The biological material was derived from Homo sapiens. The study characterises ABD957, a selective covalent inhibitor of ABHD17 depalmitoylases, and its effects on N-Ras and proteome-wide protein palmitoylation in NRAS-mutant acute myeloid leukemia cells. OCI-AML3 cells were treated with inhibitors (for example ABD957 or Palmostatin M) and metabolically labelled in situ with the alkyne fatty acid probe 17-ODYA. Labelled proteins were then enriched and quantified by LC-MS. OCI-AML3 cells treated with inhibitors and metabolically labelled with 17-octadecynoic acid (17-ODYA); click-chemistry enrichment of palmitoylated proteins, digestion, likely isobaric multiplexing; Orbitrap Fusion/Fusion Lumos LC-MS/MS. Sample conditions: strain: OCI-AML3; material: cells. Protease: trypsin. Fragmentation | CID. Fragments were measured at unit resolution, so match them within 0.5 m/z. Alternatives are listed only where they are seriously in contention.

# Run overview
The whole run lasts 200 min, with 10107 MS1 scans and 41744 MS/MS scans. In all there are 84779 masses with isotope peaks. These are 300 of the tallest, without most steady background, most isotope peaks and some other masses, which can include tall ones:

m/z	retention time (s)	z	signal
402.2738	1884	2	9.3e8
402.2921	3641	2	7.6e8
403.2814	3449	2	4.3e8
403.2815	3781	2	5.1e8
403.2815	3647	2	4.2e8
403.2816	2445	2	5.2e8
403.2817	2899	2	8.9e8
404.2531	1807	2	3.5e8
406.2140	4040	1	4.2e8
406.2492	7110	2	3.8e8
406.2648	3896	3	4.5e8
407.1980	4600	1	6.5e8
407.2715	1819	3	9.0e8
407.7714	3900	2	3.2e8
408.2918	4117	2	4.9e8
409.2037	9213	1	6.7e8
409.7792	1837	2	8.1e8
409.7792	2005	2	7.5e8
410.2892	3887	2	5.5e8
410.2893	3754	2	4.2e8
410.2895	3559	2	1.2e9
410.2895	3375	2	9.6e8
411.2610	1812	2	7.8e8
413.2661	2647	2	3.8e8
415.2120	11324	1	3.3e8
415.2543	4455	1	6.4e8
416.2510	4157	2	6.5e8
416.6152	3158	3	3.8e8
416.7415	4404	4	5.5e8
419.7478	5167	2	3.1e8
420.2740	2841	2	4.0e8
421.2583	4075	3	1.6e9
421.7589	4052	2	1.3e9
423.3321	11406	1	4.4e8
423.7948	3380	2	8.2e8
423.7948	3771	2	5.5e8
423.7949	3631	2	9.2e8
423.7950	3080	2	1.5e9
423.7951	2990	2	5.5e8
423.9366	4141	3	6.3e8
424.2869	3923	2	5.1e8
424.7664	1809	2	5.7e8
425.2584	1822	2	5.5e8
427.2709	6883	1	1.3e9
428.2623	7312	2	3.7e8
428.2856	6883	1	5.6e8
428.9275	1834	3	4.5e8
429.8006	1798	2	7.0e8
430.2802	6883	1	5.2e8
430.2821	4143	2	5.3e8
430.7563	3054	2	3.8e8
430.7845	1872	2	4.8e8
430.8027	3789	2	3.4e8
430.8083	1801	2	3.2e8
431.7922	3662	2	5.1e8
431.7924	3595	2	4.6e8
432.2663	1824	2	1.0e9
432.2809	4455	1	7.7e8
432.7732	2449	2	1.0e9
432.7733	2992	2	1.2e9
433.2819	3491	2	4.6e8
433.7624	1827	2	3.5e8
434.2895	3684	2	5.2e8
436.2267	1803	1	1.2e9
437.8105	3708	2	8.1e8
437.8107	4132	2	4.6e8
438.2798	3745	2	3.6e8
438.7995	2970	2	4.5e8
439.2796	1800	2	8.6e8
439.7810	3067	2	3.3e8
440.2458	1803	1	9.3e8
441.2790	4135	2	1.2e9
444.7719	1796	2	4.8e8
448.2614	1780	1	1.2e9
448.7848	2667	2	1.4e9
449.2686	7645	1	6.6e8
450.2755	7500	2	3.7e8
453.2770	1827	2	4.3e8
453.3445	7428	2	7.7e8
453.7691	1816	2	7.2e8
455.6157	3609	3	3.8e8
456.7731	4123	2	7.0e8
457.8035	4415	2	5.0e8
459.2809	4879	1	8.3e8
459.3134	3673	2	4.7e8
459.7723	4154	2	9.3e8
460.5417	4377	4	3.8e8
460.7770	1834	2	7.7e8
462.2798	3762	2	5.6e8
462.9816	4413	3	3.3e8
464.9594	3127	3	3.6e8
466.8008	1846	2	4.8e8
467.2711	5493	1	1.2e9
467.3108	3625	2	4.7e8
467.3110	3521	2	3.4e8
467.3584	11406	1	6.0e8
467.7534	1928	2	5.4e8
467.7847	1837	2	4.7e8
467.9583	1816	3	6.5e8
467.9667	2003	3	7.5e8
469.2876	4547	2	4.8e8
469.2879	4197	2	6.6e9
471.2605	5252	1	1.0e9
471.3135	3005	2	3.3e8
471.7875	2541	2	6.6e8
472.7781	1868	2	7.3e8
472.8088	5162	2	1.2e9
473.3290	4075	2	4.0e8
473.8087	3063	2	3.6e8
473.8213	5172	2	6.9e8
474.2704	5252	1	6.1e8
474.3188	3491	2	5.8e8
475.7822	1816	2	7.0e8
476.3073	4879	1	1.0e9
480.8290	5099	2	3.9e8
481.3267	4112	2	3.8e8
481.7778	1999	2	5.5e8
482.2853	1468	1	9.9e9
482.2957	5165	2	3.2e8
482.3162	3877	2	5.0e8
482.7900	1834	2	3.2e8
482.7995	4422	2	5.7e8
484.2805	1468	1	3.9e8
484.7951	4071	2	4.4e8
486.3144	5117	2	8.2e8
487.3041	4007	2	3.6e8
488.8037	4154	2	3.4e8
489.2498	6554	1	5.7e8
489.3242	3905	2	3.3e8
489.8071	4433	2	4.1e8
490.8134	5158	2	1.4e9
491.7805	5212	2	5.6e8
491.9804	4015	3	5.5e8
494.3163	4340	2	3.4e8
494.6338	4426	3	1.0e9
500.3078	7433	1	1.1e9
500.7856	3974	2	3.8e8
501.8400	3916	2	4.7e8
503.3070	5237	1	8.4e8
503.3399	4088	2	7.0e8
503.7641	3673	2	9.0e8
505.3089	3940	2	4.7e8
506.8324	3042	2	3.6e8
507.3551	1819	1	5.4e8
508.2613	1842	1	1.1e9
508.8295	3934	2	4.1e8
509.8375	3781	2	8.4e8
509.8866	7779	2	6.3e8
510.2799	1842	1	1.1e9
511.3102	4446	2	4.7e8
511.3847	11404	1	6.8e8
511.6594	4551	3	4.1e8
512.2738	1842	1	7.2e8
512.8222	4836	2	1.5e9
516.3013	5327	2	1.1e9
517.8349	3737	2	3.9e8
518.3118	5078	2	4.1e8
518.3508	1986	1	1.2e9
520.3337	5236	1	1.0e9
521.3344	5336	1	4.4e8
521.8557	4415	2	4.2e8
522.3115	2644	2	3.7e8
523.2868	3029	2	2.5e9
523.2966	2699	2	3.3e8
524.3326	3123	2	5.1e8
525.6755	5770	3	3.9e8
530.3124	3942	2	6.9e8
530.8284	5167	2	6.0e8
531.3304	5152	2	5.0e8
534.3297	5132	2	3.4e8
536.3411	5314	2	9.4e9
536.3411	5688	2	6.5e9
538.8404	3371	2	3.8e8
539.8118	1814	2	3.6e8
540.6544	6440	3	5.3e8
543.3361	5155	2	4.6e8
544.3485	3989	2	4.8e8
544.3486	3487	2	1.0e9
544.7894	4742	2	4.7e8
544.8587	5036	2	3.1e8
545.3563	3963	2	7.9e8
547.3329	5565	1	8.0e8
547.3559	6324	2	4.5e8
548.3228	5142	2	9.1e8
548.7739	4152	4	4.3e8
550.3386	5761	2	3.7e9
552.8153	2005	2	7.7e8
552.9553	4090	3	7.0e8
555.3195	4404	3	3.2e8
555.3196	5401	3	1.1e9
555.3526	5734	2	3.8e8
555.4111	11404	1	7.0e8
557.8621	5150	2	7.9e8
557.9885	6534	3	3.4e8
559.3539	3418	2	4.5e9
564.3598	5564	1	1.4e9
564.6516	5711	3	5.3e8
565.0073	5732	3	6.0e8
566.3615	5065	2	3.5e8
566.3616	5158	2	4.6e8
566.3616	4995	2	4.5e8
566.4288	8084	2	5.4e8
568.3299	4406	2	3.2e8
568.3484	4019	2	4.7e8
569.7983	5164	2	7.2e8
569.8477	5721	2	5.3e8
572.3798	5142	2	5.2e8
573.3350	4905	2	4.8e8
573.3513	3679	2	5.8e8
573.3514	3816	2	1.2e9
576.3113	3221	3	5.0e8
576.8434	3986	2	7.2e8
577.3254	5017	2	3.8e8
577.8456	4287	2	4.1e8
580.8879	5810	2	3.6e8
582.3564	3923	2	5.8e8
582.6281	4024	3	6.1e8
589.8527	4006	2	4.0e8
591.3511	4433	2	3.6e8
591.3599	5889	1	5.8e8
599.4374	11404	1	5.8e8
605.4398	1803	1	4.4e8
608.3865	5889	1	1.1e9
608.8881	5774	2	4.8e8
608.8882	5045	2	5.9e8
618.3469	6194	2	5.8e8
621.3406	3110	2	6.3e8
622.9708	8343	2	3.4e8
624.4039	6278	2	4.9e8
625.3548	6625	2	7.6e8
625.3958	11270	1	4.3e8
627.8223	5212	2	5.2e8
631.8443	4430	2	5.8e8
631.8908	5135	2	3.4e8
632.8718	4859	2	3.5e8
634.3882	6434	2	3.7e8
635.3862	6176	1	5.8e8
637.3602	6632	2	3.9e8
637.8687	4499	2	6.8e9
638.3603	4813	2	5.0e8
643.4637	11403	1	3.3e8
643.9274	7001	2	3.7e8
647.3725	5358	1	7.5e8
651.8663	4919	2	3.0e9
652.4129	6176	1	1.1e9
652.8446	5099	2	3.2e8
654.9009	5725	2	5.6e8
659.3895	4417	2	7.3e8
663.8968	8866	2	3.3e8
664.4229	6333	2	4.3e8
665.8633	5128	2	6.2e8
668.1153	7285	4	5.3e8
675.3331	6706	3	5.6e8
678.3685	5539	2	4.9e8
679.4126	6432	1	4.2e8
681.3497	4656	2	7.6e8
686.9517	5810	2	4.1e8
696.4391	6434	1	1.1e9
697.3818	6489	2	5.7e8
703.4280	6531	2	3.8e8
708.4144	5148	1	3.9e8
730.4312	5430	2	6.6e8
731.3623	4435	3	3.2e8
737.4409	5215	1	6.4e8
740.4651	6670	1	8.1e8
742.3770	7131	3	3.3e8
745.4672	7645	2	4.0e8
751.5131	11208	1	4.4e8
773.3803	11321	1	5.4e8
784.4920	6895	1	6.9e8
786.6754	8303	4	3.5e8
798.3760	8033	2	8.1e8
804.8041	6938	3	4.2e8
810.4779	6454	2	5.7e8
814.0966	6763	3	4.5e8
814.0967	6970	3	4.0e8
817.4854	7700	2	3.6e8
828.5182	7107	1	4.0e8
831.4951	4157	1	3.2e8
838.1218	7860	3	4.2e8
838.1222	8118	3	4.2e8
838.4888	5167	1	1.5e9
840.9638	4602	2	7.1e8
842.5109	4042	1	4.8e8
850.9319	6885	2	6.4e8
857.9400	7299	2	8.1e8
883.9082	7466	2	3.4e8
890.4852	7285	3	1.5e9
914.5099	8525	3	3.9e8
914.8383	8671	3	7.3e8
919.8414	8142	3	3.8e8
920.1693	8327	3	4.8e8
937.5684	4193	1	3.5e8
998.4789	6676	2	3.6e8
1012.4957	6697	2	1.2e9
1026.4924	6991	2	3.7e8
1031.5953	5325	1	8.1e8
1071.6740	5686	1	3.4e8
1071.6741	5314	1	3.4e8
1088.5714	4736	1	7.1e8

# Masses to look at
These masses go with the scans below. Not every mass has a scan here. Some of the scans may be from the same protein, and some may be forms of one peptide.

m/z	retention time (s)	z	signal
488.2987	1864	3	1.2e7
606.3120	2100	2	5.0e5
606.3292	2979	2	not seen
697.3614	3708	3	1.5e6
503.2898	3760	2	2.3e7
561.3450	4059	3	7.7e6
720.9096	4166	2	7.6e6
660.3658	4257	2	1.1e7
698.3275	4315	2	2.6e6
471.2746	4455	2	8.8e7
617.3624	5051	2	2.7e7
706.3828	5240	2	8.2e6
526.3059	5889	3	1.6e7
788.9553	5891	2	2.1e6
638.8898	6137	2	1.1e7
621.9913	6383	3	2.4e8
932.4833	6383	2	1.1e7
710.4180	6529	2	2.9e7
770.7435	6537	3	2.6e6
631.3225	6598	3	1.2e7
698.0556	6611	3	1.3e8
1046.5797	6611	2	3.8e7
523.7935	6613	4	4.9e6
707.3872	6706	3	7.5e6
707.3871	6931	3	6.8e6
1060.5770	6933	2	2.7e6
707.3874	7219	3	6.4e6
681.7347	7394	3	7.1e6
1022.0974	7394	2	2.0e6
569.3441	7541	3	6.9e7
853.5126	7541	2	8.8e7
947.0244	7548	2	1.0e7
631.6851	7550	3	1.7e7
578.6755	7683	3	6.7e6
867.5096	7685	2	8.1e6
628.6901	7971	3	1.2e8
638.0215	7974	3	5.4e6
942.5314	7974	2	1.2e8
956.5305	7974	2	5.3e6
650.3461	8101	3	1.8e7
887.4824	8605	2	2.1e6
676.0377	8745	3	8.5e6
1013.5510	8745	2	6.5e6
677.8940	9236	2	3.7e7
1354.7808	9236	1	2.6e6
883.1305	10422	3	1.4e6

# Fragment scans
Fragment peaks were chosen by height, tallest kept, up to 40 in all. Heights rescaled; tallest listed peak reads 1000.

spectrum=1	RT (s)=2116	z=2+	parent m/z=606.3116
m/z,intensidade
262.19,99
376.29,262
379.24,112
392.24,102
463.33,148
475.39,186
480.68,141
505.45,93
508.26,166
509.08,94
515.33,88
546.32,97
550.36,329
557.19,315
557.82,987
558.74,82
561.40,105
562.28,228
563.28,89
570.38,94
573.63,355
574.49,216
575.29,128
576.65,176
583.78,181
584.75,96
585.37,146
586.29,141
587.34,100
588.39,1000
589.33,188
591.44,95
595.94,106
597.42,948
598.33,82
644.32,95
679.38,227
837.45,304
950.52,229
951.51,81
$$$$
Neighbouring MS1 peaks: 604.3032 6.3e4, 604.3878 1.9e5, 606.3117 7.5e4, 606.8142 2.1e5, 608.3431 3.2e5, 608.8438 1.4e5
Putative peptide: TC[Carbamidomethyl]LGTESSK[TMT6plex]
Match confidence: 0.99
Marked peaks: 597.42 = precursor-H2O²⁺; 550.36 = y3; 837.45 = y6; 376.29 = y1; 950.52 = y7; 679.38 = y4; 463.33 = y2; 262.19 = b2; 644.32 = b6-H2O; 951.51 = y7 isotope

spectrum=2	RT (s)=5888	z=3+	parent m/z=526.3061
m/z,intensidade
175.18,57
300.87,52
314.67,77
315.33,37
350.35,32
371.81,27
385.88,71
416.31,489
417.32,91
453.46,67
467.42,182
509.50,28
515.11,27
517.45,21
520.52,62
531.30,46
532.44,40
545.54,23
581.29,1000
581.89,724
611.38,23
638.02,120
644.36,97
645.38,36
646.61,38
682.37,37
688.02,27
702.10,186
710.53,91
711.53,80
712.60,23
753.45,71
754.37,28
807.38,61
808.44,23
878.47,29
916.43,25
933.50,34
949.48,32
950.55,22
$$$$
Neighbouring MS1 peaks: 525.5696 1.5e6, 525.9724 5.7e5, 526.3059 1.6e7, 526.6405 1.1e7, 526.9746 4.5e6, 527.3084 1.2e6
Putative peptide: [TMT6plex]-RLEAAYLDLQR
Match confidence: 0.99
Marked peaks: 581.29 = b8²⁺; 416.31 = y3; 702.10 = b10²⁺; 467.42 = b6²⁺; 638.02 = b9²⁺; 644.36 = y5; 417.32 = y3 isotope; 385.88 = b5²⁺; 753.45 = b5-NH3; 807.38 = y6; 175.18 = y1; 531.30 = y4; 682.37 = b4-NH3; 645.38 = y5 isotope; 933.50 = b6; 350.35 = b4²⁺; 949.48 = y8; 878.47 = y7; 754.37 = b5-NH3 isotope; 808.44 = y6 isotope; 611.38 = b3-NH3; 950.55 = y8 isotope

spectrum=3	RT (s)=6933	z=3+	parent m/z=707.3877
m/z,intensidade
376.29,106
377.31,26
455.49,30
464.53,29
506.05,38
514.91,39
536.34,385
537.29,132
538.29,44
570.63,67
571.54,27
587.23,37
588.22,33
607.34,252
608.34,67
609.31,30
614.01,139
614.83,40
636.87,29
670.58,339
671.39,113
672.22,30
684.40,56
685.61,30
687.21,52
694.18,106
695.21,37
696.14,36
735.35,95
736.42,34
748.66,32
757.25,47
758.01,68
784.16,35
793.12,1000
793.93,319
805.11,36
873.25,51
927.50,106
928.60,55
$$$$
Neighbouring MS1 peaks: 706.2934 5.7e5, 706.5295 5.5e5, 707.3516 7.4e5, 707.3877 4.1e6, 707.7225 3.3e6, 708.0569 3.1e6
Putative peptide: [TMT6plex]-VNQIGSVTES[Formyl]LQAC[Carbamidomethyl]K[TMT6plex]
Match confidence: 0.85
Marked peaks: 793.12 = b13²⁺; 536.34 = y2; 607.34 = y3; 537.29 = y2 isotope; 927.50 = b7; 376.29 = y1; 735.35 = y4; 608.34 = y3 isotope; 684.40 = b4; 928.60 = b7 isotope; 514.91 = b8²⁺; 736.42 = y4 isotope; 636.87 = b10²⁺; 377.31 = y1 isotope

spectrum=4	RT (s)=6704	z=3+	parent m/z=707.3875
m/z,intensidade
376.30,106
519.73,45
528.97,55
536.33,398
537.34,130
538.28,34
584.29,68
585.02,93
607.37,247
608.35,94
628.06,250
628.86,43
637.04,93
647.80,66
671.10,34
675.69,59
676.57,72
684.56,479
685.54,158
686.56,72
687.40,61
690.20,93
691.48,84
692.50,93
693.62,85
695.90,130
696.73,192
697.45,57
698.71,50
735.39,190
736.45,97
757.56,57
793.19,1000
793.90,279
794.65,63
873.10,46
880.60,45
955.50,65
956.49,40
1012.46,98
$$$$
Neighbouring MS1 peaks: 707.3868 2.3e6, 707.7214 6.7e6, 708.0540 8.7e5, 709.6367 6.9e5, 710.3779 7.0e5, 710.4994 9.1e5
Same precursor as scan 3, but 4 min earlier. A modification may sit on another residue here, which would move the fragments between the two sites. The peaks in common include scan 3's b10²⁺, b13²⁺, y1, y2, y3 and y4.
Putative peptide: [TMT6plex]-VNQIGS[Formyl]VTESLQAC[Carbamidomethyl]K[TMT6plex]
Match confidence: 0.85
Marked peaks: 793.19 = b13²⁺; 684.56 = b11-H2O²⁺ or b4; 536.33 = y2; 628.06 = b10-H2O²⁺; 607.37 = y3; 735.39 = y4; 537.34 = y2 isotope; 376.30 = y1; 736.45 = y4 isotope; 608.35 = y3 isotope; 637.04 = b10²⁺; 690.20 = y10²⁺; 584.29 = b9-H2O²⁺; 955.50 = b7; 757.56 = b12²⁺; 528.97 = b8²⁺; 873.10 = b14²⁺; 956.49 = b7 isotope

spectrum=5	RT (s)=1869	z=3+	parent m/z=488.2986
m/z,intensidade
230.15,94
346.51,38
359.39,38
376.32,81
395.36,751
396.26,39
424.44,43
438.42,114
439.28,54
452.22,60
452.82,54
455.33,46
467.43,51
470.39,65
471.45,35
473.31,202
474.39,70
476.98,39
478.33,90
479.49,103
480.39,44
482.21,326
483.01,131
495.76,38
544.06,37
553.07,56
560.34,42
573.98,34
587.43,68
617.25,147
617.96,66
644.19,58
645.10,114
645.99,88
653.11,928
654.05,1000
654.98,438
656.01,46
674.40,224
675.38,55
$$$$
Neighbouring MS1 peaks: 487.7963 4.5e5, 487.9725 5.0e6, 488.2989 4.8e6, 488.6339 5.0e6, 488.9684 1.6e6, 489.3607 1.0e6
Putative peptide: [TMT6plex]-K[TMT6plex]SDNSPK[TMT6plex]
Match confidence: 0.98
Marked peaks: 395.36 = y5²⁺ or b3²⁺; 482.21 = precursor-H2O³⁺; 674.40 = y4 or b2; 473.31 = y2; 376.32 = y1; 474.39 = y2 isotope; 587.43 = b1; 452.22 = b4²⁺; 455.33 = y2-H2O; 560.34 = y3; 495.76 = b5²⁺

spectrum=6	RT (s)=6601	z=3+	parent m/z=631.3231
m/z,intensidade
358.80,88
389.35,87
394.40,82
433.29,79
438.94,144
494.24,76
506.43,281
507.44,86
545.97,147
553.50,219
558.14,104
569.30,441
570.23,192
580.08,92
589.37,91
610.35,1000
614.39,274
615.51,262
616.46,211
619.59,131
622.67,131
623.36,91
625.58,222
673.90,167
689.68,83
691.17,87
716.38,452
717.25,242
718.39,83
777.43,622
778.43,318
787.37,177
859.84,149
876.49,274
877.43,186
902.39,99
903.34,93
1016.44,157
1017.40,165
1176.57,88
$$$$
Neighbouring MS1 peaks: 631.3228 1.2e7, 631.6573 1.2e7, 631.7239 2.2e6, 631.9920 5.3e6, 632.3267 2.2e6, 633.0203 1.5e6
Putative peptide: [TMT6plex]-LGDVYVNDAFGT[Formyl]AHR
Match confidence: 0.85
Marked peaks: 777.43 = b5; 716.38 = y6; 569.30 = y5; 778.43 = b5 isotope; 876.49 = b6; 614.39 = b4; 717.25 = y6 isotope; 625.58 = precursor-H2O³⁺; 553.50 = b8²⁺; 570.23 = y5 isotope; 877.43 = b6 isotope; 787.37 = y7; 1016.44 = y9; 859.84 = b14²⁺; 438.94 = b6²⁺; 558.14 = y10²⁺; 902.39 = y8; 358.80 = y6²⁺; 1176.57 = b9; 691.17 = b11²⁺; 389.35 = b5²⁺; 689.68 = y12²⁺; 394.40 = y7²⁺; 494.24 = y4-H2O

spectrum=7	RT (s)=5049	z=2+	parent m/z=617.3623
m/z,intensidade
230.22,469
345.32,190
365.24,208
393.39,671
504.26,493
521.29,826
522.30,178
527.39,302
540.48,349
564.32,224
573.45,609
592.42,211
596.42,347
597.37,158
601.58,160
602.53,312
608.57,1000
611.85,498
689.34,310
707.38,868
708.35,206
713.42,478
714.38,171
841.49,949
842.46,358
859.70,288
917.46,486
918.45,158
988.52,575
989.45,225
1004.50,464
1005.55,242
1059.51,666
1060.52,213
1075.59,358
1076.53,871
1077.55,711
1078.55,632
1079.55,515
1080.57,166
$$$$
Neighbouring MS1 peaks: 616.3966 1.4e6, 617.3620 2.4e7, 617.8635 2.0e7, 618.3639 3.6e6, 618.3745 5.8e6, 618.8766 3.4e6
Putative peptide: [TMT6plex]-YQVSPLAAR
Match confidence: 0.99
Marked peaks: 608.57 = precursor-H2O²⁺; 841.49 = y8; 707.38 = b4; 521.29 = b2; 1059.51 = b8; 988.52 = b7; 504.26 = b2-NH3; 917.46 = b6; 713.42 = y7; 842.46 = y8 isotope; 689.34 = b4-H2O; 527.39 = y5; 989.45 = b7 isotope; 1060.52 = b8 isotope; 592.42 = a3; 365.24 = a1; 708.35 = b4 isotope; 522.30 = b2 isotope; 714.38 = y7 isotope; 918.45 = b6 isotope

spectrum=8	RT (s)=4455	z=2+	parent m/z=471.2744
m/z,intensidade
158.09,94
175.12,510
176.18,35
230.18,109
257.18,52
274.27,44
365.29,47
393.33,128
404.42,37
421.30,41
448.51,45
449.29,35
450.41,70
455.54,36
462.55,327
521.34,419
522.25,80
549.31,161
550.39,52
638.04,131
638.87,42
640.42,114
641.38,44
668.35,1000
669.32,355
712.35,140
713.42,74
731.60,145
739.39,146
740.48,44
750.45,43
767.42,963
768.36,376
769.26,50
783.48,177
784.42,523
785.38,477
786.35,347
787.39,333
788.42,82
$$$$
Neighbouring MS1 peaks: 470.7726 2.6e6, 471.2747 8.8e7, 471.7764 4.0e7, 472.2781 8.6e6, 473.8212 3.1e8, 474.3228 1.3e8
Putative peptide: unidentified

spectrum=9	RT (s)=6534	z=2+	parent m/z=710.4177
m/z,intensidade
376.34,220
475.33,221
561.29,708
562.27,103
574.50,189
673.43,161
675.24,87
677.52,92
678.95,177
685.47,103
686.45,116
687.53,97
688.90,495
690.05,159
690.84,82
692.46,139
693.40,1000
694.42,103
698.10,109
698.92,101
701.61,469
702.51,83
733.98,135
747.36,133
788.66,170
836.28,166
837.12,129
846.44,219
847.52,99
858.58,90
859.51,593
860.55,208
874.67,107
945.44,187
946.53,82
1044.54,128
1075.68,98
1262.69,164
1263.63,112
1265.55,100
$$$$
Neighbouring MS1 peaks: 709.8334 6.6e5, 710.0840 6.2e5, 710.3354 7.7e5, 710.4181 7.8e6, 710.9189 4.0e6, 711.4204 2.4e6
Putative peptide: [TMT6plex]-DTDWVVVK[TMT6plex]
Match confidence: 0.99
Marked peaks: 561.29 = b3; 859.51 = y5; 701.61 = precursor-H2O²⁺; 475.33 = y2; 376.34 = y1; 846.44 = b5; 860.55 = y5 isotope; 574.50 = y3; 945.44 = b6; 673.43 = y4; 747.36 = b4; 1044.54 = b7; 562.27 = b3 isotope; 847.52 = b5 isotope; 1075.68 = y7; 946.53 = b6 isotope

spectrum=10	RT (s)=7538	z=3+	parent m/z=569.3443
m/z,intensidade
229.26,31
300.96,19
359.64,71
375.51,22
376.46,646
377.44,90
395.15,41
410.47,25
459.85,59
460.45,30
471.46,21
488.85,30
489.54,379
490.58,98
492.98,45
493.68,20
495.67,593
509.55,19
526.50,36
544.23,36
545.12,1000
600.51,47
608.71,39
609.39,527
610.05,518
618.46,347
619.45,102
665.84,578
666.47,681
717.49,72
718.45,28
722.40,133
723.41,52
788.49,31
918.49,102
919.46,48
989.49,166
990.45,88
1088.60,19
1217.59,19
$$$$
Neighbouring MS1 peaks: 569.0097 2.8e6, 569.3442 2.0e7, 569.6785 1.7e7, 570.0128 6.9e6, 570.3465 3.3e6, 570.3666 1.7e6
Putative peptide: [TMT6plex]-YSLEPVAVELK[TMT6plex]
Match confidence: 0.99
Marked peaks: 545.12 = b8²⁺; 376.46 = y1; 495.67 = b7²⁺; 665.84 = b10²⁺; 609.39 = b9²⁺; 489.54 = y2; 618.46 = y3; 989.49 = b7; 722.40 = b4; 619.45 = y3 isotope; 918.49 = b6; 490.58 = y2 isotope; 377.44 = y1 isotope; 990.45 = b7 isotope; 717.49 = y4; 459.85 = b6²⁺; 723.41 = b4 isotope; 919.46 = b6 isotope; 492.98 = y7²⁺; 788.49 = y5; 718.45 = y4 isotope; 410.47 = b5²⁺; 471.46 = y2-H2O; 1217.59 = b9; 1088.60 = b8

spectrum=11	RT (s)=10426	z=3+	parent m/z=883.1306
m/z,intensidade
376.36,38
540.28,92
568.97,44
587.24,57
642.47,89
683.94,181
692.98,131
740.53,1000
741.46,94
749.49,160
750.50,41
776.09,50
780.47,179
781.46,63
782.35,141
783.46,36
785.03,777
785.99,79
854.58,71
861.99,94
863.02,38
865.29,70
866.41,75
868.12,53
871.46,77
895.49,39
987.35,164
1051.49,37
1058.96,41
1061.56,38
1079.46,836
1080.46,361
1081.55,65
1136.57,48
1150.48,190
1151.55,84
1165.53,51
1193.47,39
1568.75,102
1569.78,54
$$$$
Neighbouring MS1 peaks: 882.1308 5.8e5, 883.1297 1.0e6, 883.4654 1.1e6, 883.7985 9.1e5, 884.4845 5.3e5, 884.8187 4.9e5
Putative peptide: [TMT6plex]-APPWVPAMGFTLAPSLGC[Carbamidomethyl]FVGSR
Match confidence: 0.90
Marked peaks: 740.53 = b12-H2O²⁺; 1079.46 = y10; 785.03 = y15²⁺ or b13²⁺; 1080.46 = y10 isotope; 1150.48 = y11; 683.94 = b11-H2O²⁺; 780.47 = b5; 749.49 = b12²⁺; 782.35 = y7; 692.98 = b11²⁺; 1568.75 = y15 or b13; 540.28 = y10²⁺ or b8²⁺; 642.47 = b10²⁺; 1151.55 = y11 isotope; 781.46 = b5 isotope; 868.12 = b15-H2O²⁺; 1136.57 = b9; 1193.47 = b21²⁺; 895.49 = y8; 1051.49 = a8; 783.46 = y7 isotope

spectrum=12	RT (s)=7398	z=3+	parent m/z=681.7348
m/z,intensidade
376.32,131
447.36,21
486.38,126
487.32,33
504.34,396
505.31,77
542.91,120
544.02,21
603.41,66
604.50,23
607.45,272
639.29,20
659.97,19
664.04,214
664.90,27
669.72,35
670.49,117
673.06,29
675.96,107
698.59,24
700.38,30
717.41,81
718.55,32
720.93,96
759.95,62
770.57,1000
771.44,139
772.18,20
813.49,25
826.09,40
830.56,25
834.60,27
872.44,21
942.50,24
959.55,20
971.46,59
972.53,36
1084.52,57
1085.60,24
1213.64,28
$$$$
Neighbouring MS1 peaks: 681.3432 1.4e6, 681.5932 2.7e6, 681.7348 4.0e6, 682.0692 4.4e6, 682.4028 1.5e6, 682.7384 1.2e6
Putative peptide: [TMT6plex]-QADTLNVIELNVQK[TMT6plex]
Match confidence: 0.99
Marked peaks: 770.57 = b12²⁺; 504.34 = y2; 607.45 = b9²⁺; 664.04 = b10²⁺; 376.32 = y1; 486.38 = b7²⁺ or y2-H2O; 542.91 = b8²⁺; 675.96 = precursor-H2O³⁺; 720.93 = b11²⁺; 717.41 = y4; 505.31 = y2 isotope; 603.41 = y3; 971.46 = b7; 1084.52 = b8; 972.53 = b7 isotope; 718.55 = y4 isotope; 1213.64 = b9; 813.49 = y5-NH3; 830.56 = y5; 942.50 = y6-NH3; 1085.60 = b8 isotope; 604.50 = y3 isotope; 872.44 = b6; 959.55 = y6

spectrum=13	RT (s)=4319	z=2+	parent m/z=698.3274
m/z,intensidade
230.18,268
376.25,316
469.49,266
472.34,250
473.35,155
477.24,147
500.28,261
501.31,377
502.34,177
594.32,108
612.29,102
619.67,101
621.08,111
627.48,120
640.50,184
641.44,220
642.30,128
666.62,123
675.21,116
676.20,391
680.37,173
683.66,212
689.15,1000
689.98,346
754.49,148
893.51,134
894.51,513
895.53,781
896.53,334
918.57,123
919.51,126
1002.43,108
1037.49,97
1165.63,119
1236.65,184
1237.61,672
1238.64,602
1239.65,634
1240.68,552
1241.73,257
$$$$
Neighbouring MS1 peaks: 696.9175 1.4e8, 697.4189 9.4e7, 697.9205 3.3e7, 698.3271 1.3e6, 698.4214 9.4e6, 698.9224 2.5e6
Putative peptide: [Acetyl]-MEQQDQSMK[TMT6plex]
Match confidence: 0.90
Marked peaks: 689.15 = precursor-H2O²⁺; 376.25 = y1; 594.32 = y3; 1002.43 = b8-H2O; 612.29 = y8²⁺

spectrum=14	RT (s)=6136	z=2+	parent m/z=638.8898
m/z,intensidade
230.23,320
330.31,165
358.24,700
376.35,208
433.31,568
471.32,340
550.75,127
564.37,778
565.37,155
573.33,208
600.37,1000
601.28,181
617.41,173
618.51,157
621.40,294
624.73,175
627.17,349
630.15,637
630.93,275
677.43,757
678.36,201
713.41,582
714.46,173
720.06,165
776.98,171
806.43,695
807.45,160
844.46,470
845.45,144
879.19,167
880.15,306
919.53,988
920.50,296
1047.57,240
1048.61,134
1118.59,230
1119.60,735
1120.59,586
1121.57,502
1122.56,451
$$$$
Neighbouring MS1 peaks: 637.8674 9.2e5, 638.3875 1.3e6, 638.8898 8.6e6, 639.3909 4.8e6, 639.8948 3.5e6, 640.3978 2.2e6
Putative peptide: [TMT6plex]-QLEIMGK[TMT6plex]
Match confidence: 0.99
Marked peaks: 600.37 = b3; 919.53 = y6; 564.37 = y3; 677.43 = y4; 358.24 = b1; 806.43 = y5; 630.15 = precursor-H2O²⁺; 713.41 = b4; 433.31 = y2; 844.46 = b5; 471.32 = b2; 920.50 = y6 isotope; 376.35 = y1; 678.36 = y4 isotope; 601.28 = b3 isotope; 714.46 = b4 isotope; 330.31 = a1; 807.45 = y5 isotope; 565.37 = y3 isotope; 845.45 = b5 isotope

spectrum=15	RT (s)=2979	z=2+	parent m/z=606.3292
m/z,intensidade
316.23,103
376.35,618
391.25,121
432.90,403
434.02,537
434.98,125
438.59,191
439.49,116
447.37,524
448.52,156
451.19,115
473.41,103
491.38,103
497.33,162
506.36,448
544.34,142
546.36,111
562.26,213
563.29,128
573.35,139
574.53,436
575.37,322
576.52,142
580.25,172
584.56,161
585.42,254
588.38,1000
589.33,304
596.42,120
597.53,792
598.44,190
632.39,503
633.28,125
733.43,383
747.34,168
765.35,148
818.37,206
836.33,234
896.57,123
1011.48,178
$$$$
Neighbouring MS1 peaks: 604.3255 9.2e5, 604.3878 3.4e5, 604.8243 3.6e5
Putative peptide: TVDYTGQAK[TMT6plex]
Match confidence: 0.99
Marked peaks: 597.53 = precursor-H2O²⁺; 376.35 = y1; 447.37 = y2; 632.39 = y4; 506.36 = y7²⁺; 733.43 = y5; 575.37 = y3; 836.33 = b8; 562.26 = b5-H2O; 818.37 = b8-H2O; 1011.48 = y7; 580.25 = b5; 747.34 = b7-H2O; 448.52 = y2 isotope; 765.35 = b7; 576.52 = y3 isotope; 633.28 = y4 isotope; 896.57 = y6; 451.19 = a4; 316.23 = b3

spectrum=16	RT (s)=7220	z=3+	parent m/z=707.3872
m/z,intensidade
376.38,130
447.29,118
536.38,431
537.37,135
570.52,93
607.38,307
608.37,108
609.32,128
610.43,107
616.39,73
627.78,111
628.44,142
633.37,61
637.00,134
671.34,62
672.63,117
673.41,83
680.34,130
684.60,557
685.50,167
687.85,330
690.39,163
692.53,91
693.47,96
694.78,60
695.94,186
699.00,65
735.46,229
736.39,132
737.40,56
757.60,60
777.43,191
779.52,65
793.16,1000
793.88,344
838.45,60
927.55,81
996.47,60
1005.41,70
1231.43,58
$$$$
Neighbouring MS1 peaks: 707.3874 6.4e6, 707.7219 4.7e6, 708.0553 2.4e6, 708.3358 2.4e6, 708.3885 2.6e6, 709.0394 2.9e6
Same precursor as scan 4, but 9 min later. A modification may sit on another residue here, which would move the fragments between the two sites. Recurring here: scan 4's b10²⁺, b12²⁺, b13²⁺, y1, y2, y3, y4 and y10²⁺.
Putative peptide: [TMT6plex]-VNQIGSVT[Formyl]ESLQAC[Carbamidomethyl]K[TMT6plex]
Match confidence: 0.80
Lower-ranked matches: [TMT6plex]-VNQIGSVTES[Formyl]IQAC[Carbamidomethyl]K[TMT6plex] (prob. 0.05)
Marked peaks, assuming the first: 793.16 = b13²⁺; 684.60 = b11-H2O²⁺ or b4; 536.38 = y2; 607.38 = y3; 735.46 = y4; 690.39 = y10²⁺; 537.37 = y2 isotope; 637.00 = b10²⁺; 736.39 = y4 isotope; 376.38 = y1; 608.37 = y3 isotope; 693.47 = b11²⁺; 927.55 = b7; 757.60 = b12²⁺

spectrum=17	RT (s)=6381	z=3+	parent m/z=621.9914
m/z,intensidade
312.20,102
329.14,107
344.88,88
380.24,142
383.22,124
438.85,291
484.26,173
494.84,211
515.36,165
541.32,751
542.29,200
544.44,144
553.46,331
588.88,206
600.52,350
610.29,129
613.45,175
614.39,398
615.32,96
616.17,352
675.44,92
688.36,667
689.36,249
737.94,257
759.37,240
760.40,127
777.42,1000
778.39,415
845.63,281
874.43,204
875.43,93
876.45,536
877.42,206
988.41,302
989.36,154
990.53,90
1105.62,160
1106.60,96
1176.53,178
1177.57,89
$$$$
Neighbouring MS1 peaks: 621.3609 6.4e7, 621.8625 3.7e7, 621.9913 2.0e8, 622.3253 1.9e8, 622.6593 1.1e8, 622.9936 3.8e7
Compared with scan 6, the neutral mass is about 28.00 Da lighter. Shared peaks include that scan's b4, b5, b6, b6²⁺, b8²⁺ and b9. Shifted by that mass, divided by the ion's charge: scan 6's b14²⁺ to 845.63, y5 to 541.32, y6 to 688.36, y6²⁺ to 344.88, y7 to 759.37.
Putative peptide: [TMT6plex]-LGDVYVNDAFGTAHR
Match confidence: 0.99
Marked peaks: 777.42 = b5; 541.32 = y5; 688.36 = y6; 876.45 = b6; 778.39 = b5 isotope; 614.39 = b4; 616.17 = precursor-H2O³⁺; 553.46 = b8²⁺; 988.41 = y9; 438.85 = b6²⁺; 845.63 = b14²⁺; 689.36 = y6 isotope; 759.37 = y7; 494.84 = y9²⁺; 588.88 = b9²⁺; 877.42 = b6 isotope; 874.43 = y8; 542.29 = y5 isotope; 1176.53 = b9; 484.26 = y4; 515.36 = b3; 1105.62 = b8; 989.36 = y9 isotope; 544.44 = y10²⁺ or b8-H2O²⁺; 380.24 = y7²⁺; 760.40 = y7 isotope; 383.22 = y3; 312.20 = y2; 615.32 = b4 isotope; 1106.60 = b8 isotope; 875.43 = y8 isotope; 675.44 = y12²⁺; 1177.57 = b9 isotope; 344.88 = y6²⁺

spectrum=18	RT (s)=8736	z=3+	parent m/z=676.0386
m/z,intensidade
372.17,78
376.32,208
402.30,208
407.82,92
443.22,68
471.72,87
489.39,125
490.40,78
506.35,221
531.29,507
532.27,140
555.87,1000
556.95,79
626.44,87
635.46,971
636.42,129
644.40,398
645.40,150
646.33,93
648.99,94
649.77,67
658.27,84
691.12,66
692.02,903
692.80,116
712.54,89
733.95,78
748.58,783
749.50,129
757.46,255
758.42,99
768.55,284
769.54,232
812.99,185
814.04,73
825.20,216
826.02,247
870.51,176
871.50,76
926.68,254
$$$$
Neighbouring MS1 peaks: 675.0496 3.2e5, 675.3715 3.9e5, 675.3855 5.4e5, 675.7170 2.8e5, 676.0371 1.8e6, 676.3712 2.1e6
Putative peptide: [TMT6plex]-AC[Carbamidomethyl]ANPAAGS[Formyl]VILLENLR
Match confidence: 0.85
Marked peaks: 635.46 = b11²⁺; 692.02 = b12²⁺; 748.58 = b13²⁺; 531.29 = y4; 644.40 = y5; 757.46 = y6; 926.68 = b16²⁺; 402.30 = y3; 812.99 = b14²⁺; 870.51 = y7; 645.40 = y5 isotope; 758.42 = y6 isotope; 626.44 = b11-H2O²⁺ or y5-H2O; 471.72 = b8²⁺; 372.17 = b5²⁺; 871.50 = y7 isotope; 691.12 = y13²⁺

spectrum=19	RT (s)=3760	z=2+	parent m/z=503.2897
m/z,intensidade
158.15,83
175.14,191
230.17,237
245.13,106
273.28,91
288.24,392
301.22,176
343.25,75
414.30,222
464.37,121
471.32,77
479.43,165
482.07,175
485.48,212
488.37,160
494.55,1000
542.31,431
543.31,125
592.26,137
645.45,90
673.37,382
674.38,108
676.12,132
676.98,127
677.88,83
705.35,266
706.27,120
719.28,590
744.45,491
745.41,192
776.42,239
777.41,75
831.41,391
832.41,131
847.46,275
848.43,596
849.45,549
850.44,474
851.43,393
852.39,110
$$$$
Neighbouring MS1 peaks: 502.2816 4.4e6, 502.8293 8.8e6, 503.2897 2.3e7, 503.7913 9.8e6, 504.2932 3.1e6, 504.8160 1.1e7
Putative peptide: [TMT6plex]-AIQMASR
Match confidence: 0.99
Marked peaks: 494.55 = precursor-H2O²⁺; 744.45 = b5; 542.31 = b3; 831.41 = b6; 673.37 = b4; 705.35 = y6; 414.30 = b2; 745.41 = b5 isotope; 175.14 = y1; 301.22 = b1; 592.26 = y5; 832.41 = b6 isotope; 543.31 = b3 isotope; 706.27 = y6 isotope; 674.38 = b4 isotope; 245.13 = y2-NH3; 273.28 = a1; 158.15 = y1-NH3

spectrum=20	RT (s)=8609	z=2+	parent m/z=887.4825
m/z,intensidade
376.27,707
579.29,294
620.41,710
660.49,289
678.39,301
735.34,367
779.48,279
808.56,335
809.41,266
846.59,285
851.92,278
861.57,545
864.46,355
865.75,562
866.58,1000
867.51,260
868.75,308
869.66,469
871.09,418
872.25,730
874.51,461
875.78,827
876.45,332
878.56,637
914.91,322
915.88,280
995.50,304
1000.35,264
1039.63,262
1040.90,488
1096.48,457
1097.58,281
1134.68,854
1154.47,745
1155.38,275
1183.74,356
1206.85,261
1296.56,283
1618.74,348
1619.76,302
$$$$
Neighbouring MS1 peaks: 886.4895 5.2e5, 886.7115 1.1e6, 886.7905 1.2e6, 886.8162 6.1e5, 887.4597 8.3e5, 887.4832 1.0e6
Putative peptide: [TMT6plex]-TFTVTMEDLMK[TMT6plex]
Match confidence: 0.99
Marked peaks: 1154.47 = b8; 620.41 = y3; 376.27 = y1; 878.56 = precursor-H2O²⁺; 1096.48 = y7; 735.34 = y4; 864.46 = y5; 995.50 = y6; 678.39 = b4; 579.29 = b3; 660.49 = b4-H2O; 1296.56 = y9; 1097.58 = y7 isotope; 779.48 = b5; 1155.38 = b8 isotope; 1039.63 = b7

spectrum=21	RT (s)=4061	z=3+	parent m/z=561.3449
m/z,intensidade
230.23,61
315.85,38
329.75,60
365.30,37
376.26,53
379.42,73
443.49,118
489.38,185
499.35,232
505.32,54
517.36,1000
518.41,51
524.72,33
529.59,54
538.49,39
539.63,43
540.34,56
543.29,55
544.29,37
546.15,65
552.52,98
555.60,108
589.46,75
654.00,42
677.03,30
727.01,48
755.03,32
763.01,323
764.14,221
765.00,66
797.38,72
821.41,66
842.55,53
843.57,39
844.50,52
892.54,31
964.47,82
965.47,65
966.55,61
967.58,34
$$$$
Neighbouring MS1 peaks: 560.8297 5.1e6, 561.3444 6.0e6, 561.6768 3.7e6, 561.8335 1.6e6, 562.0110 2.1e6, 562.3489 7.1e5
Putative peptide: [TMT6plex]-K[TMT6plex]AVQYEEK[TMT6plex]
Match confidence: 0.90
Marked peaks: 443.49 = b4²⁺; 555.60 = precursor-H2O³⁺; 589.46 = b6²⁺; 379.42 = b3²⁺; 797.38 = y4; 329.75 = b2²⁺; 505.32 = y2; 376.26 = y1; 654.00 = b7²⁺

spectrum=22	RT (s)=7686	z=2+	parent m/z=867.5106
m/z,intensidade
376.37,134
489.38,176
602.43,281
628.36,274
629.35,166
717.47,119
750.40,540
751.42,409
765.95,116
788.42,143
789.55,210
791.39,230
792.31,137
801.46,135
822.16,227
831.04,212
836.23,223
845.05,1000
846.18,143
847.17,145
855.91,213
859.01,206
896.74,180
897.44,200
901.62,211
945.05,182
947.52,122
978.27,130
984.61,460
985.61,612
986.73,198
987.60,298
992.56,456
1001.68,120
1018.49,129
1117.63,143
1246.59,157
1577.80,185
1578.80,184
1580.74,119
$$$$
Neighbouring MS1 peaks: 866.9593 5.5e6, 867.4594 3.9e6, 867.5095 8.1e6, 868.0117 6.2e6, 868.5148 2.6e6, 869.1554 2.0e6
Compared with scan 10, this peptide measures about 28.00 Da heavier. Recurring here: that scan's y1, y2, y4 and y5. Moved by the same mass: scan 10's b4 to 750.40.
Putative peptide: [TMT6plex]-YS[Formyl]LEPVAVELK[TMT6plex]
Match confidence: 0.85
Marked peaks: 750.40 = b4; 984.61 = y7; 489.38 = y2; 788.42 = y5; 376.37 = y1; 717.47 = y4

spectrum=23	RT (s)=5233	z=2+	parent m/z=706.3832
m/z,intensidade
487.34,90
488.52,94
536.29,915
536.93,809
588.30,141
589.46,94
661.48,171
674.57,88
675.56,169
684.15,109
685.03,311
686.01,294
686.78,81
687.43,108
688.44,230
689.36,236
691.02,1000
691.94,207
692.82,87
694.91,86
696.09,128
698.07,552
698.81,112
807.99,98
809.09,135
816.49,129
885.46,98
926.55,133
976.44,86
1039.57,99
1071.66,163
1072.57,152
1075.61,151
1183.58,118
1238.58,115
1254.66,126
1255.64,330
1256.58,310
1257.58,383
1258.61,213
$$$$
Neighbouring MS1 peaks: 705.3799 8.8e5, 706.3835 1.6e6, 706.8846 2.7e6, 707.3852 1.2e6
Putative peptide: [TMT6plex]-GSLTVQC[Carbamidomethyl]VYR
Match confidence: 0.90
Marked peaks: 588.30 = b4; 687.43 = b5; 487.34 = b3

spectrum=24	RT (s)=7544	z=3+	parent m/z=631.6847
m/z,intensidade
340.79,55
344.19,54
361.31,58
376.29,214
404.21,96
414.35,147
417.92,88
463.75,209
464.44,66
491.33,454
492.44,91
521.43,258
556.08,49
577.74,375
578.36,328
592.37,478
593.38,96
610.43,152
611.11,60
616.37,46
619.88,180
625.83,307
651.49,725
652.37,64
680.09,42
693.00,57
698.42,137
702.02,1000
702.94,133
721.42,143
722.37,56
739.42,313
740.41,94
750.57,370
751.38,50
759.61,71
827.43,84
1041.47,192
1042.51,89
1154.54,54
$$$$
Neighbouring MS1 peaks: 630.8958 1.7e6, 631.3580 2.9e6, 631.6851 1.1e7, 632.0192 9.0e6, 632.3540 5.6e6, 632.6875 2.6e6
Putative peptide: [TMT6plex]-GNPTVEVDLFTS[Formyl]K[TMT6plex]
Match confidence: 0.90
Marked peaks: 702.02 = b11²⁺; 651.49 = b10²⁺; 592.37 = y3; 491.33 = y2; 577.74 = b9²⁺; 750.57 = b12-H2O²⁺; 739.42 = y4; 625.83 = precursor-H2O³⁺; 521.43 = b8²⁺; 376.29 = y1; 463.75 = b7²⁺; 1041.47 = b8; 414.35 = b6²⁺; 721.42 = y4-H2O; 698.42 = b5 or y10²⁺; 593.38 = y3 isotope; 740.41 = y4 isotope; 492.44 = y2 isotope; 1042.51 = b8 isotope; 827.43 = b6; 759.61 = b12²⁺; 693.00 = b11-H2O²⁺; 1154.54 = b9

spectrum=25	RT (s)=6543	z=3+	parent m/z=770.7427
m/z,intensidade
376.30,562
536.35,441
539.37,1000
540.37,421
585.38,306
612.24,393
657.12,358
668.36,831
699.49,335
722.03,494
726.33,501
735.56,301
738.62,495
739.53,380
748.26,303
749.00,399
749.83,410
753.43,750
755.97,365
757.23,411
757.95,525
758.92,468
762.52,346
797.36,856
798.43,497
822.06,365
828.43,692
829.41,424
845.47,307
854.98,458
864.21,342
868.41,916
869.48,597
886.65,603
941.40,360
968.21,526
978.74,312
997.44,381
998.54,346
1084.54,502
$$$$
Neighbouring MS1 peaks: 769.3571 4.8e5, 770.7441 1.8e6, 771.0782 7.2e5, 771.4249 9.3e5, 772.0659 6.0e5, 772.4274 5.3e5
Putative peptide: ILENEK[TMT6plex]DLEEAEEYK[TMT6plex]
Match confidence: 0.99
Marked peaks: 539.37 = y2; 868.41 = y5; 797.36 = y4; 668.36 = y3; 886.65 = b13²⁺; 869.48 = y5 isotope; 376.30 = y1; 968.21 = b14²⁺; 798.43 = y4 isotope; 722.03 = b10²⁺; 536.35 = b7²⁺; 540.37 = y2 isotope; 997.44 = y6; 822.06 = b12²⁺

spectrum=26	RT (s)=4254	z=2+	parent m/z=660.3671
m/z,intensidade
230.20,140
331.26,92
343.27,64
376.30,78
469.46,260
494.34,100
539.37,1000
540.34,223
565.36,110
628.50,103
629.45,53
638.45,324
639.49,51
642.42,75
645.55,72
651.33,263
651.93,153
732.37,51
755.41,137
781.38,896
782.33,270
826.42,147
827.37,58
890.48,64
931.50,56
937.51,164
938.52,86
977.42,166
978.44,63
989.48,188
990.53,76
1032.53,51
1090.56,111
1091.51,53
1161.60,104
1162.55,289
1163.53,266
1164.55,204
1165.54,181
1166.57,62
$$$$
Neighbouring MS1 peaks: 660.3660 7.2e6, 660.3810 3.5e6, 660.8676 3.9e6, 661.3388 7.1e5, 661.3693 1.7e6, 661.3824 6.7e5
Putative peptide: [TMT6plex]-TYATDYK[TMT6plex]
Match confidence: 0.99
Marked peaks: 539.37 = y2; 781.38 = b5; 782.33 = b5 isotope; 651.33 = precursor-H2O²⁺; 540.34 = y2 isotope; 989.48 = y6; 826.42 = y5; 755.41 = y4; 565.36 = b3; 494.34 = b2; 331.26 = b1; 376.30 = y1; 990.53 = y6 isotope; 827.37 = y5 isotope

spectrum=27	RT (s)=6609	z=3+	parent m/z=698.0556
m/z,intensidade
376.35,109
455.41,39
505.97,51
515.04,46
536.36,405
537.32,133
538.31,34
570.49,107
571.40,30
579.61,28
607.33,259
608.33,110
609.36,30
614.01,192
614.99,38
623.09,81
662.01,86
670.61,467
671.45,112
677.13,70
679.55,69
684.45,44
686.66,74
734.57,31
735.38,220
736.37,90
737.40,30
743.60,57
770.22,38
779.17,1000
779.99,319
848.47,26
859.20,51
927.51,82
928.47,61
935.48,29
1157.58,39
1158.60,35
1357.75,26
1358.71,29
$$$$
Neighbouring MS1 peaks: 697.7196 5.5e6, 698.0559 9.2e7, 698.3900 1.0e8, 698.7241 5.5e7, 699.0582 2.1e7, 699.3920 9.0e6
Compared with scan 4, this peptide measures about 28.00 Da lighter. The peaks in common include that scan's y1, y2, y3 and y4. Shifted by that mass, divided by the ion's charge: scan 4's b7 to 927.51, b8²⁺ to 515.04, b10²⁺ to 623.09, b12²⁺ to 743.60, b13²⁺ to 779.17.
Putative peptide: [TMT6plex]-VNQIGSVTESLQAC[Carbamidomethyl]K[TMT6plex]
Match confidence: 0.90
Lower-ranked matches: [TMT6plex]-VNQIGSVTESIQAC[Carbamidomethyl]K[TMT6plex] (prob. 0.05)
Mass alone cannot separate the I and L versions.
Marked peaks, assuming the first: 779.17 = b13²⁺; 670.61 = b11-H2O²⁺; 536.36 = y2; 607.33 = y3; 735.38 = y4; 614.01 = b10-H2O²⁺; 537.32 = y2 isotope; 608.33 = y3 isotope; 376.35 = y1; 570.49 = b9-H2O²⁺; 736.37 = y4 isotope; 927.51 = b7; 623.09 = b10²⁺; 679.55 = b11²⁺; 928.47 = b7 isotope; 743.60 = b12²⁺; 505.97 = b8-H2O²⁺; 859.20 = b14²⁺; 515.04 = b8²⁺; 684.45 = b4; 455.41 = b7-H2O²⁺; 1157.58 = b9; 1158.60 = b9 isotope; 734.57 = b12-H2O²⁺; 935.48 = y6; 579.61 = b9²⁺; 1357.75 = b11; 848.47 = y5

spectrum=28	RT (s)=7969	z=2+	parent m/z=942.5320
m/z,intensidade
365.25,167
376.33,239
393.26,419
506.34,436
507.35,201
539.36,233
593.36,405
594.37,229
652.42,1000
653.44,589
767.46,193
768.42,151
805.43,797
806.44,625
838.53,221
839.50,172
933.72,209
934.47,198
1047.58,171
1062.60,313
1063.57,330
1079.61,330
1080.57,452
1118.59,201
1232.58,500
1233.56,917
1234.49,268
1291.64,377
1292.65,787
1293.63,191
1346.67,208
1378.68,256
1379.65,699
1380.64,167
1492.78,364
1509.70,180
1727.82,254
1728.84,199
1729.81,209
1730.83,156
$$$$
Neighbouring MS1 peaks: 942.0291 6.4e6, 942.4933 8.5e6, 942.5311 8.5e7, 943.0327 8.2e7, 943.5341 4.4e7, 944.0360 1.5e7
Putative peptide: [TMT6plex]-YISPDQLADLYK[TMT6plex]
Match confidence: 0.99
Marked peaks: 652.42 = y3; 805.43 = b5; 1232.58 = b9; 506.34 = b2; 393.26 = b1; 593.36 = b3; 1291.64 = y9; 1079.61 = y7; 1062.60 = y7-NH3; 1378.68 = y10; 376.33 = y1; 539.36 = y2; 838.53 = y5; 933.72 = precursor-H2O²⁺; 507.35 = b2 isotope; 767.46 = y4; 365.25 = a1

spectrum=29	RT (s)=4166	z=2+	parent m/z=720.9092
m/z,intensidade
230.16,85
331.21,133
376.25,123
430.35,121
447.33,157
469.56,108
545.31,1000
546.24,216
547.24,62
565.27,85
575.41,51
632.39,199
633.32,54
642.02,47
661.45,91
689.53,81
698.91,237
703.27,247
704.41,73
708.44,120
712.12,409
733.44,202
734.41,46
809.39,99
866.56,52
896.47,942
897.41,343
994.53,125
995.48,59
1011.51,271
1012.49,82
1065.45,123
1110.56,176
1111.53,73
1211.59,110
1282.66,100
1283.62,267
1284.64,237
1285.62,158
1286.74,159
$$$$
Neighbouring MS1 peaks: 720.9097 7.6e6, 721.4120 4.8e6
Compared with scan 15, this peptide measures about 229.16 Da heavier. Recurring here: scan 15's y1, y2, y3, y4, y5, y6 and y7. Moved by the same mass: scan 15's b3 to 545.31, b5 to 809.39, b7 to 994.53, b8 to 1065.45.
Putative peptide: [TMT6plex]-TVDYTGQAK[TMT6plex]
Match confidence: 0.99
Marked peaks: 545.31 = b3; 896.47 = y6; 712.12 = precursor-H2O²⁺; 897.41 = y6 isotope; 1011.51 = y7; 546.24 = b3 isotope; 733.44 = y5; 632.39 = y4; 1110.56 = y8; 447.33 = y2; 331.21 = b1; 994.53 = b7; 376.25 = y1; 1065.45 = b8; 430.35 = b2; 708.44 = b4; 809.39 = b5; 1012.49 = y7 isotope; 1111.53 = y8 isotope; 995.48 = b7 isotope; 633.32 = y4 isotope; 866.56 = b6; 575.41 = y3; 734.41 = y5 isotope

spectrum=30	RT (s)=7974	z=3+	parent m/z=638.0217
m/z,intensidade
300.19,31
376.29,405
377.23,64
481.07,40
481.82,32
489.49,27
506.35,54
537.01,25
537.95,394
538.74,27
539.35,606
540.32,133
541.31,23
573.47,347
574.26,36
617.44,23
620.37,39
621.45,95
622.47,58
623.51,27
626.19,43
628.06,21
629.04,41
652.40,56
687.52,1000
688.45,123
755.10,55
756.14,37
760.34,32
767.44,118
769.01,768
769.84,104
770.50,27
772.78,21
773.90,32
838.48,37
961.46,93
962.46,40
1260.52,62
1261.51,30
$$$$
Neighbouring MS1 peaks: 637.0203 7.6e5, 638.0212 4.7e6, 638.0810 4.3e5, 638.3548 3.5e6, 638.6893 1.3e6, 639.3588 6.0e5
Against scan 28, this peptide measures about 27.99 Da heavier. The peaks in common include scan 28's b2, y1, y2, y3, y4 and y5. Moved by the same mass: scan 28's b3 to 621.45, b9 to 1260.52.
Putative peptide: [TMT6plex]-YIS[Formyl]PDQLADLYK[TMT6plex]
Match confidence: 0.90
Marked peaks: 687.52 = b10²⁺; 769.01 = b11²⁺; 539.35 = y2; 376.29 = y1; 537.95 = b7²⁺; 573.47 = b8²⁺; 767.44 = y4; 621.45 = b3; 961.46 = b6; 377.23 = y1 isotope; 1260.52 = b9; 652.40 = y3; 506.35 = b2; 962.46 = b6 isotope; 838.48 = y5; 1261.51 = b9 isotope

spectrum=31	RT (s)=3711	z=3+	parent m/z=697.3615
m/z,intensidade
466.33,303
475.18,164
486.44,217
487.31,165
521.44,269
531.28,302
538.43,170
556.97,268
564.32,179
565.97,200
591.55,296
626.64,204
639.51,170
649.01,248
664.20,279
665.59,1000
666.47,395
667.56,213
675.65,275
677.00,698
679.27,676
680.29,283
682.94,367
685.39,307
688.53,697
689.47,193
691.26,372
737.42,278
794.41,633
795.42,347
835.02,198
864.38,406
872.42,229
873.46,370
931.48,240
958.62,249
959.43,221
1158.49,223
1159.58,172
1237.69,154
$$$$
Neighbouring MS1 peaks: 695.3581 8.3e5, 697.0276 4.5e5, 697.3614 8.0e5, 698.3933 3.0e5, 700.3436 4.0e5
Putative peptide: [TMT6plex]-ELSEAAEAQHGPHSAVAR picked at isotope +1
Match confidence: 0.80
Marked peaks: 665.59 = y13²⁺; 677.00 = b11²⁺; 688.53 = b4; 794.41 = y8; 691.26 = precursor-H2O³⁺; 795.42 = y8 isotope; 466.33 = y9²⁺; 531.28 = a3; 737.42 = y7; 521.44 = y10-H2O²⁺; 556.97 = y11-H2O²⁺; 931.48 = y9; 1158.49 = b9; 565.97 = y11²⁺; 689.47 = b4 isotope; 1159.58 = b9 isotope

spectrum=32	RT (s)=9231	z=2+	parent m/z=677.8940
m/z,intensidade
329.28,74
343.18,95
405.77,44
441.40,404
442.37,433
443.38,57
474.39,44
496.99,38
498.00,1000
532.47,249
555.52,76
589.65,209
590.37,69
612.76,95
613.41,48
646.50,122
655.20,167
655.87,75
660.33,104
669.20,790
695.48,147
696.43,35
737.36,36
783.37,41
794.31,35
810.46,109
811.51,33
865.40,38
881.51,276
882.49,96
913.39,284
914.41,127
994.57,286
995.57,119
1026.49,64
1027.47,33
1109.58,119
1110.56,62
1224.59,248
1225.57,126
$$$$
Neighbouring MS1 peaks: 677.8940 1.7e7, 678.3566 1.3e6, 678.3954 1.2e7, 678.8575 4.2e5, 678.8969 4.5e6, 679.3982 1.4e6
Putative peptide: [TMT6plex]-VLPGVDALS[Formyl]NI
Match confidence: 0.90
Marked peaks: 669.20 = precursor-H2O²⁺; 442.37 = b2; 994.57 = b8; 913.39 = y9; 881.51 = b7; 695.48 = b5; 914.41 = y9 isotope; 1109.58 = b9; 995.57 = b8 isotope; 810.46 = b6; 660.33 = y6; 882.49 = b7 isotope; 343.18 = y3-H2O; 329.28 = b1; 1026.49 = y10; 1110.56 = b9 isotope; 443.38 = b2 isotope; 474.39 = y4; 696.43 = b5 isotope; 811.51 = b6 isotope; 1027.47 = y10 isotope

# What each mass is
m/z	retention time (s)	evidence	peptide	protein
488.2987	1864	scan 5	[TMT6plex]-K[TMT6plex]SDNSPK[TMT6plex]	PLEK
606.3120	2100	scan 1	TC[Carbamidomethyl]LGTESSK[TMT6plex]	CNST
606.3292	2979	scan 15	TVDYTGQAK[TMT6plex]	STX11
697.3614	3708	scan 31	[TMT6plex]-ELSEAAEAQHGPHSAVAR picked at isotope +1 (uncertain)	STX11, if the peptide is right
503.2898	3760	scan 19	[TMT6plex]-AIQMASR	PLEK
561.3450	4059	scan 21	[TMT6plex]-K[TMT6plex]AVQYEEK[TMT6plex]	STX11
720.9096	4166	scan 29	[TMT6plex]-TVDYTGQAK[TMT6plex]	STX11
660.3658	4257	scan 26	[TMT6plex]-TYATDYK[TMT6plex]	SLC1A4
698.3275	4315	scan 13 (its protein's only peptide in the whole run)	[Acetyl]-MEQQDQSMK[TMT6plex]	SLC2A5 (rests on one peptide)
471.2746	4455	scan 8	not assigned	-
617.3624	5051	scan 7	[TMT6plex]-YQVSPLAAR	TSPO
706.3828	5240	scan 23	[TMT6plex]-GSLTVQC[Carbamidomethyl]VYR	CD300LF
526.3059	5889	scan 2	[TMT6plex]-RLEAAYLDLQR	TBCA
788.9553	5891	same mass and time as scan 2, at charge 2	[TMT6plex]-RLEAAYLDLQR	TBCA
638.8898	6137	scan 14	[TMT6plex]-QLEIMGK[TMT6plex]	STX11
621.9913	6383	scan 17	[TMT6plex]-LGDVYVNDAFGTAHR	PGK1 (or a close relative)
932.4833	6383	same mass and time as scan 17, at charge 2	[TMT6plex]-LGDVYVNDAFGTAHR	PGK1 (or a close relative)
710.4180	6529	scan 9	[TMT6plex]-DTDWVVVK[TMT6plex]	PI4K2A
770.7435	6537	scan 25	ILENEK[TMT6plex]DLEEAEEYK[TMT6plex]	TBCA
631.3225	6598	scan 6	[TMT6plex]-LGDVYVNDAFGT[Formyl]AHR	PGK1 (or a close relative)
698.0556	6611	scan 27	[TMT6plex]-VNQIGSVTESLQAC[Carbamidomethyl]K[TMT6plex]	ENO1 (or a close relative)
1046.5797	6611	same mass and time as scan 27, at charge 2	[TMT6plex]-VNQIGSVTESLQAC[Carbamidomethyl]K[TMT6plex]	ENO1 (or a close relative)
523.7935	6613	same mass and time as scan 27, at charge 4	[TMT6plex]-VNQIGSVTESLQAC[Carbamidomethyl]K[TMT6plex]	ENO1 (or a close relative)
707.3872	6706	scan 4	[TMT6plex]-VNQIGS[Formyl]VTESLQAC[Carbamidomethyl]K[TMT6plex]	ENO1 (or a close relative)
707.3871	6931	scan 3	[TMT6plex]-VNQIGSVTES[Formyl]LQAC[Carbamidomethyl]K[TMT6plex]	ENO1 (or a close relative)
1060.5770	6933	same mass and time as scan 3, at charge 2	[TMT6plex]-VNQIGSVTES[Formyl]LQAC[Carbamidomethyl]K[TMT6plex]	ENO1 (or a close relative)
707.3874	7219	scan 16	[TMT6plex]-VNQIGSVT[Formyl]ESLQAC[Carbamidomethyl]K[TMT6plex] (site uncertain)	ENO1 (or a close relative)
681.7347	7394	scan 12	[TMT6plex]-QADTLNVIELNVQK[TMT6plex]	STX11
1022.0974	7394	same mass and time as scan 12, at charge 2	[TMT6plex]-QADTLNVIELNVQK[TMT6plex]	STX11
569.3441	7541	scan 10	[TMT6plex]-YSLEPVAVELK[TMT6plex]	PGK1
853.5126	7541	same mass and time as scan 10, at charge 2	[TMT6plex]-YSLEPVAVELK[TMT6plex]	PGK1
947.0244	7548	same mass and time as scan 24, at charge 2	[TMT6plex]-GNPTVEVDLFTS[Formyl]K[TMT6plex]	ENO1
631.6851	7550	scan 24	[TMT6plex]-GNPTVEVDLFTS[Formyl]K[TMT6plex]	ENO1
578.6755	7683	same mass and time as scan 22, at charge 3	[TMT6plex]-YS[Formyl]LEPVAVELK[TMT6plex]	PGK1
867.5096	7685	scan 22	[TMT6plex]-YS[Formyl]LEPVAVELK[TMT6plex]	PGK1
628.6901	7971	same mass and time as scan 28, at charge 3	[TMT6plex]-YISPDQLADLYK[TMT6plex]	ENO1
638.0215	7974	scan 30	[TMT6plex]-YIS[Formyl]PDQLADLYK[TMT6plex]	ENO1
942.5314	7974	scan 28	[TMT6plex]-YISPDQLADLYK[TMT6plex]	ENO1
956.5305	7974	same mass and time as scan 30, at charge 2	[TMT6plex]-YIS[Formyl]PDQLADLYK[TMT6plex]	ENO1
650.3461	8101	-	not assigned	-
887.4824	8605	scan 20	[TMT6plex]-TFTVTMEDLMK[TMT6plex]	CD300LF
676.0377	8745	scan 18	[TMT6plex]-AC[Carbamidomethyl]ANPAAGS[Formyl]VILLENLR	PGK1
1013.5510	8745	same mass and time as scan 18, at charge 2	[TMT6plex]-AC[Carbamidomethyl]ANPAAGS[Formyl]VILLENLR	PGK1
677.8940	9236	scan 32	[TMT6plex]-VLPGVDALS[Formyl]NI	PGK1
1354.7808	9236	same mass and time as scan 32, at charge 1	[TMT6plex]-VLPGVDALS[Formyl]NI	PGK1
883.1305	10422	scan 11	[TMT6plex]-APPWVPAMGFTLAPSLGC[Carbamidomethyl]FVGSR	TSPO

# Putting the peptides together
- Scans 2 and 25: 2 peptides of Tubulin-specific chaperone A (TBCA, O75347). These scans cover residues 70-95 of its 108 residues.
- Scans 3, 4, 16, 24, 27, 28 and 30: 3 peptides of Alpha-enolase (ENO1, P06733). These scans cover residues 16-28, 270-281 and 344-358 of its 434 residues. 1 of the peptides could also come from a close relative.
- Scans 5 and 19: 2 peptides of Pleckstrin (PLEK, P08567). These scans cover residues 39-45 and 341-347 of its 350 residues.
- Scans 6, 10, 17, 18, 22 and 32: 4 peptides of Phosphoglycerate kinase 1 (PGK1, P00558). These scans cover residues 76-86, 107-123, 157-171 and 407-417 of its 417 residues. 1 of the peptides could also come from a close relative.
- Scans 7 and 11: 2 peptides of Translocator protein (TSPO, P30536). These scans cover residues 2-24 and 127-135 of its 169 residues.
- Scans 12, 14, 15, 21 and 29: 4 peptides of Syntaxin-11 (STX11, O75558). These scans cover residues 164-170, 238-260 and 265-272 of its 287 residues. Scan 31 may belong here too.
- Scans 20 and 23: 2 peptides of CMRF35-like molecule 1 (CD300LF, Q8TDQ1). These scans cover residues 34-43 and 90-100 of its 290 residues.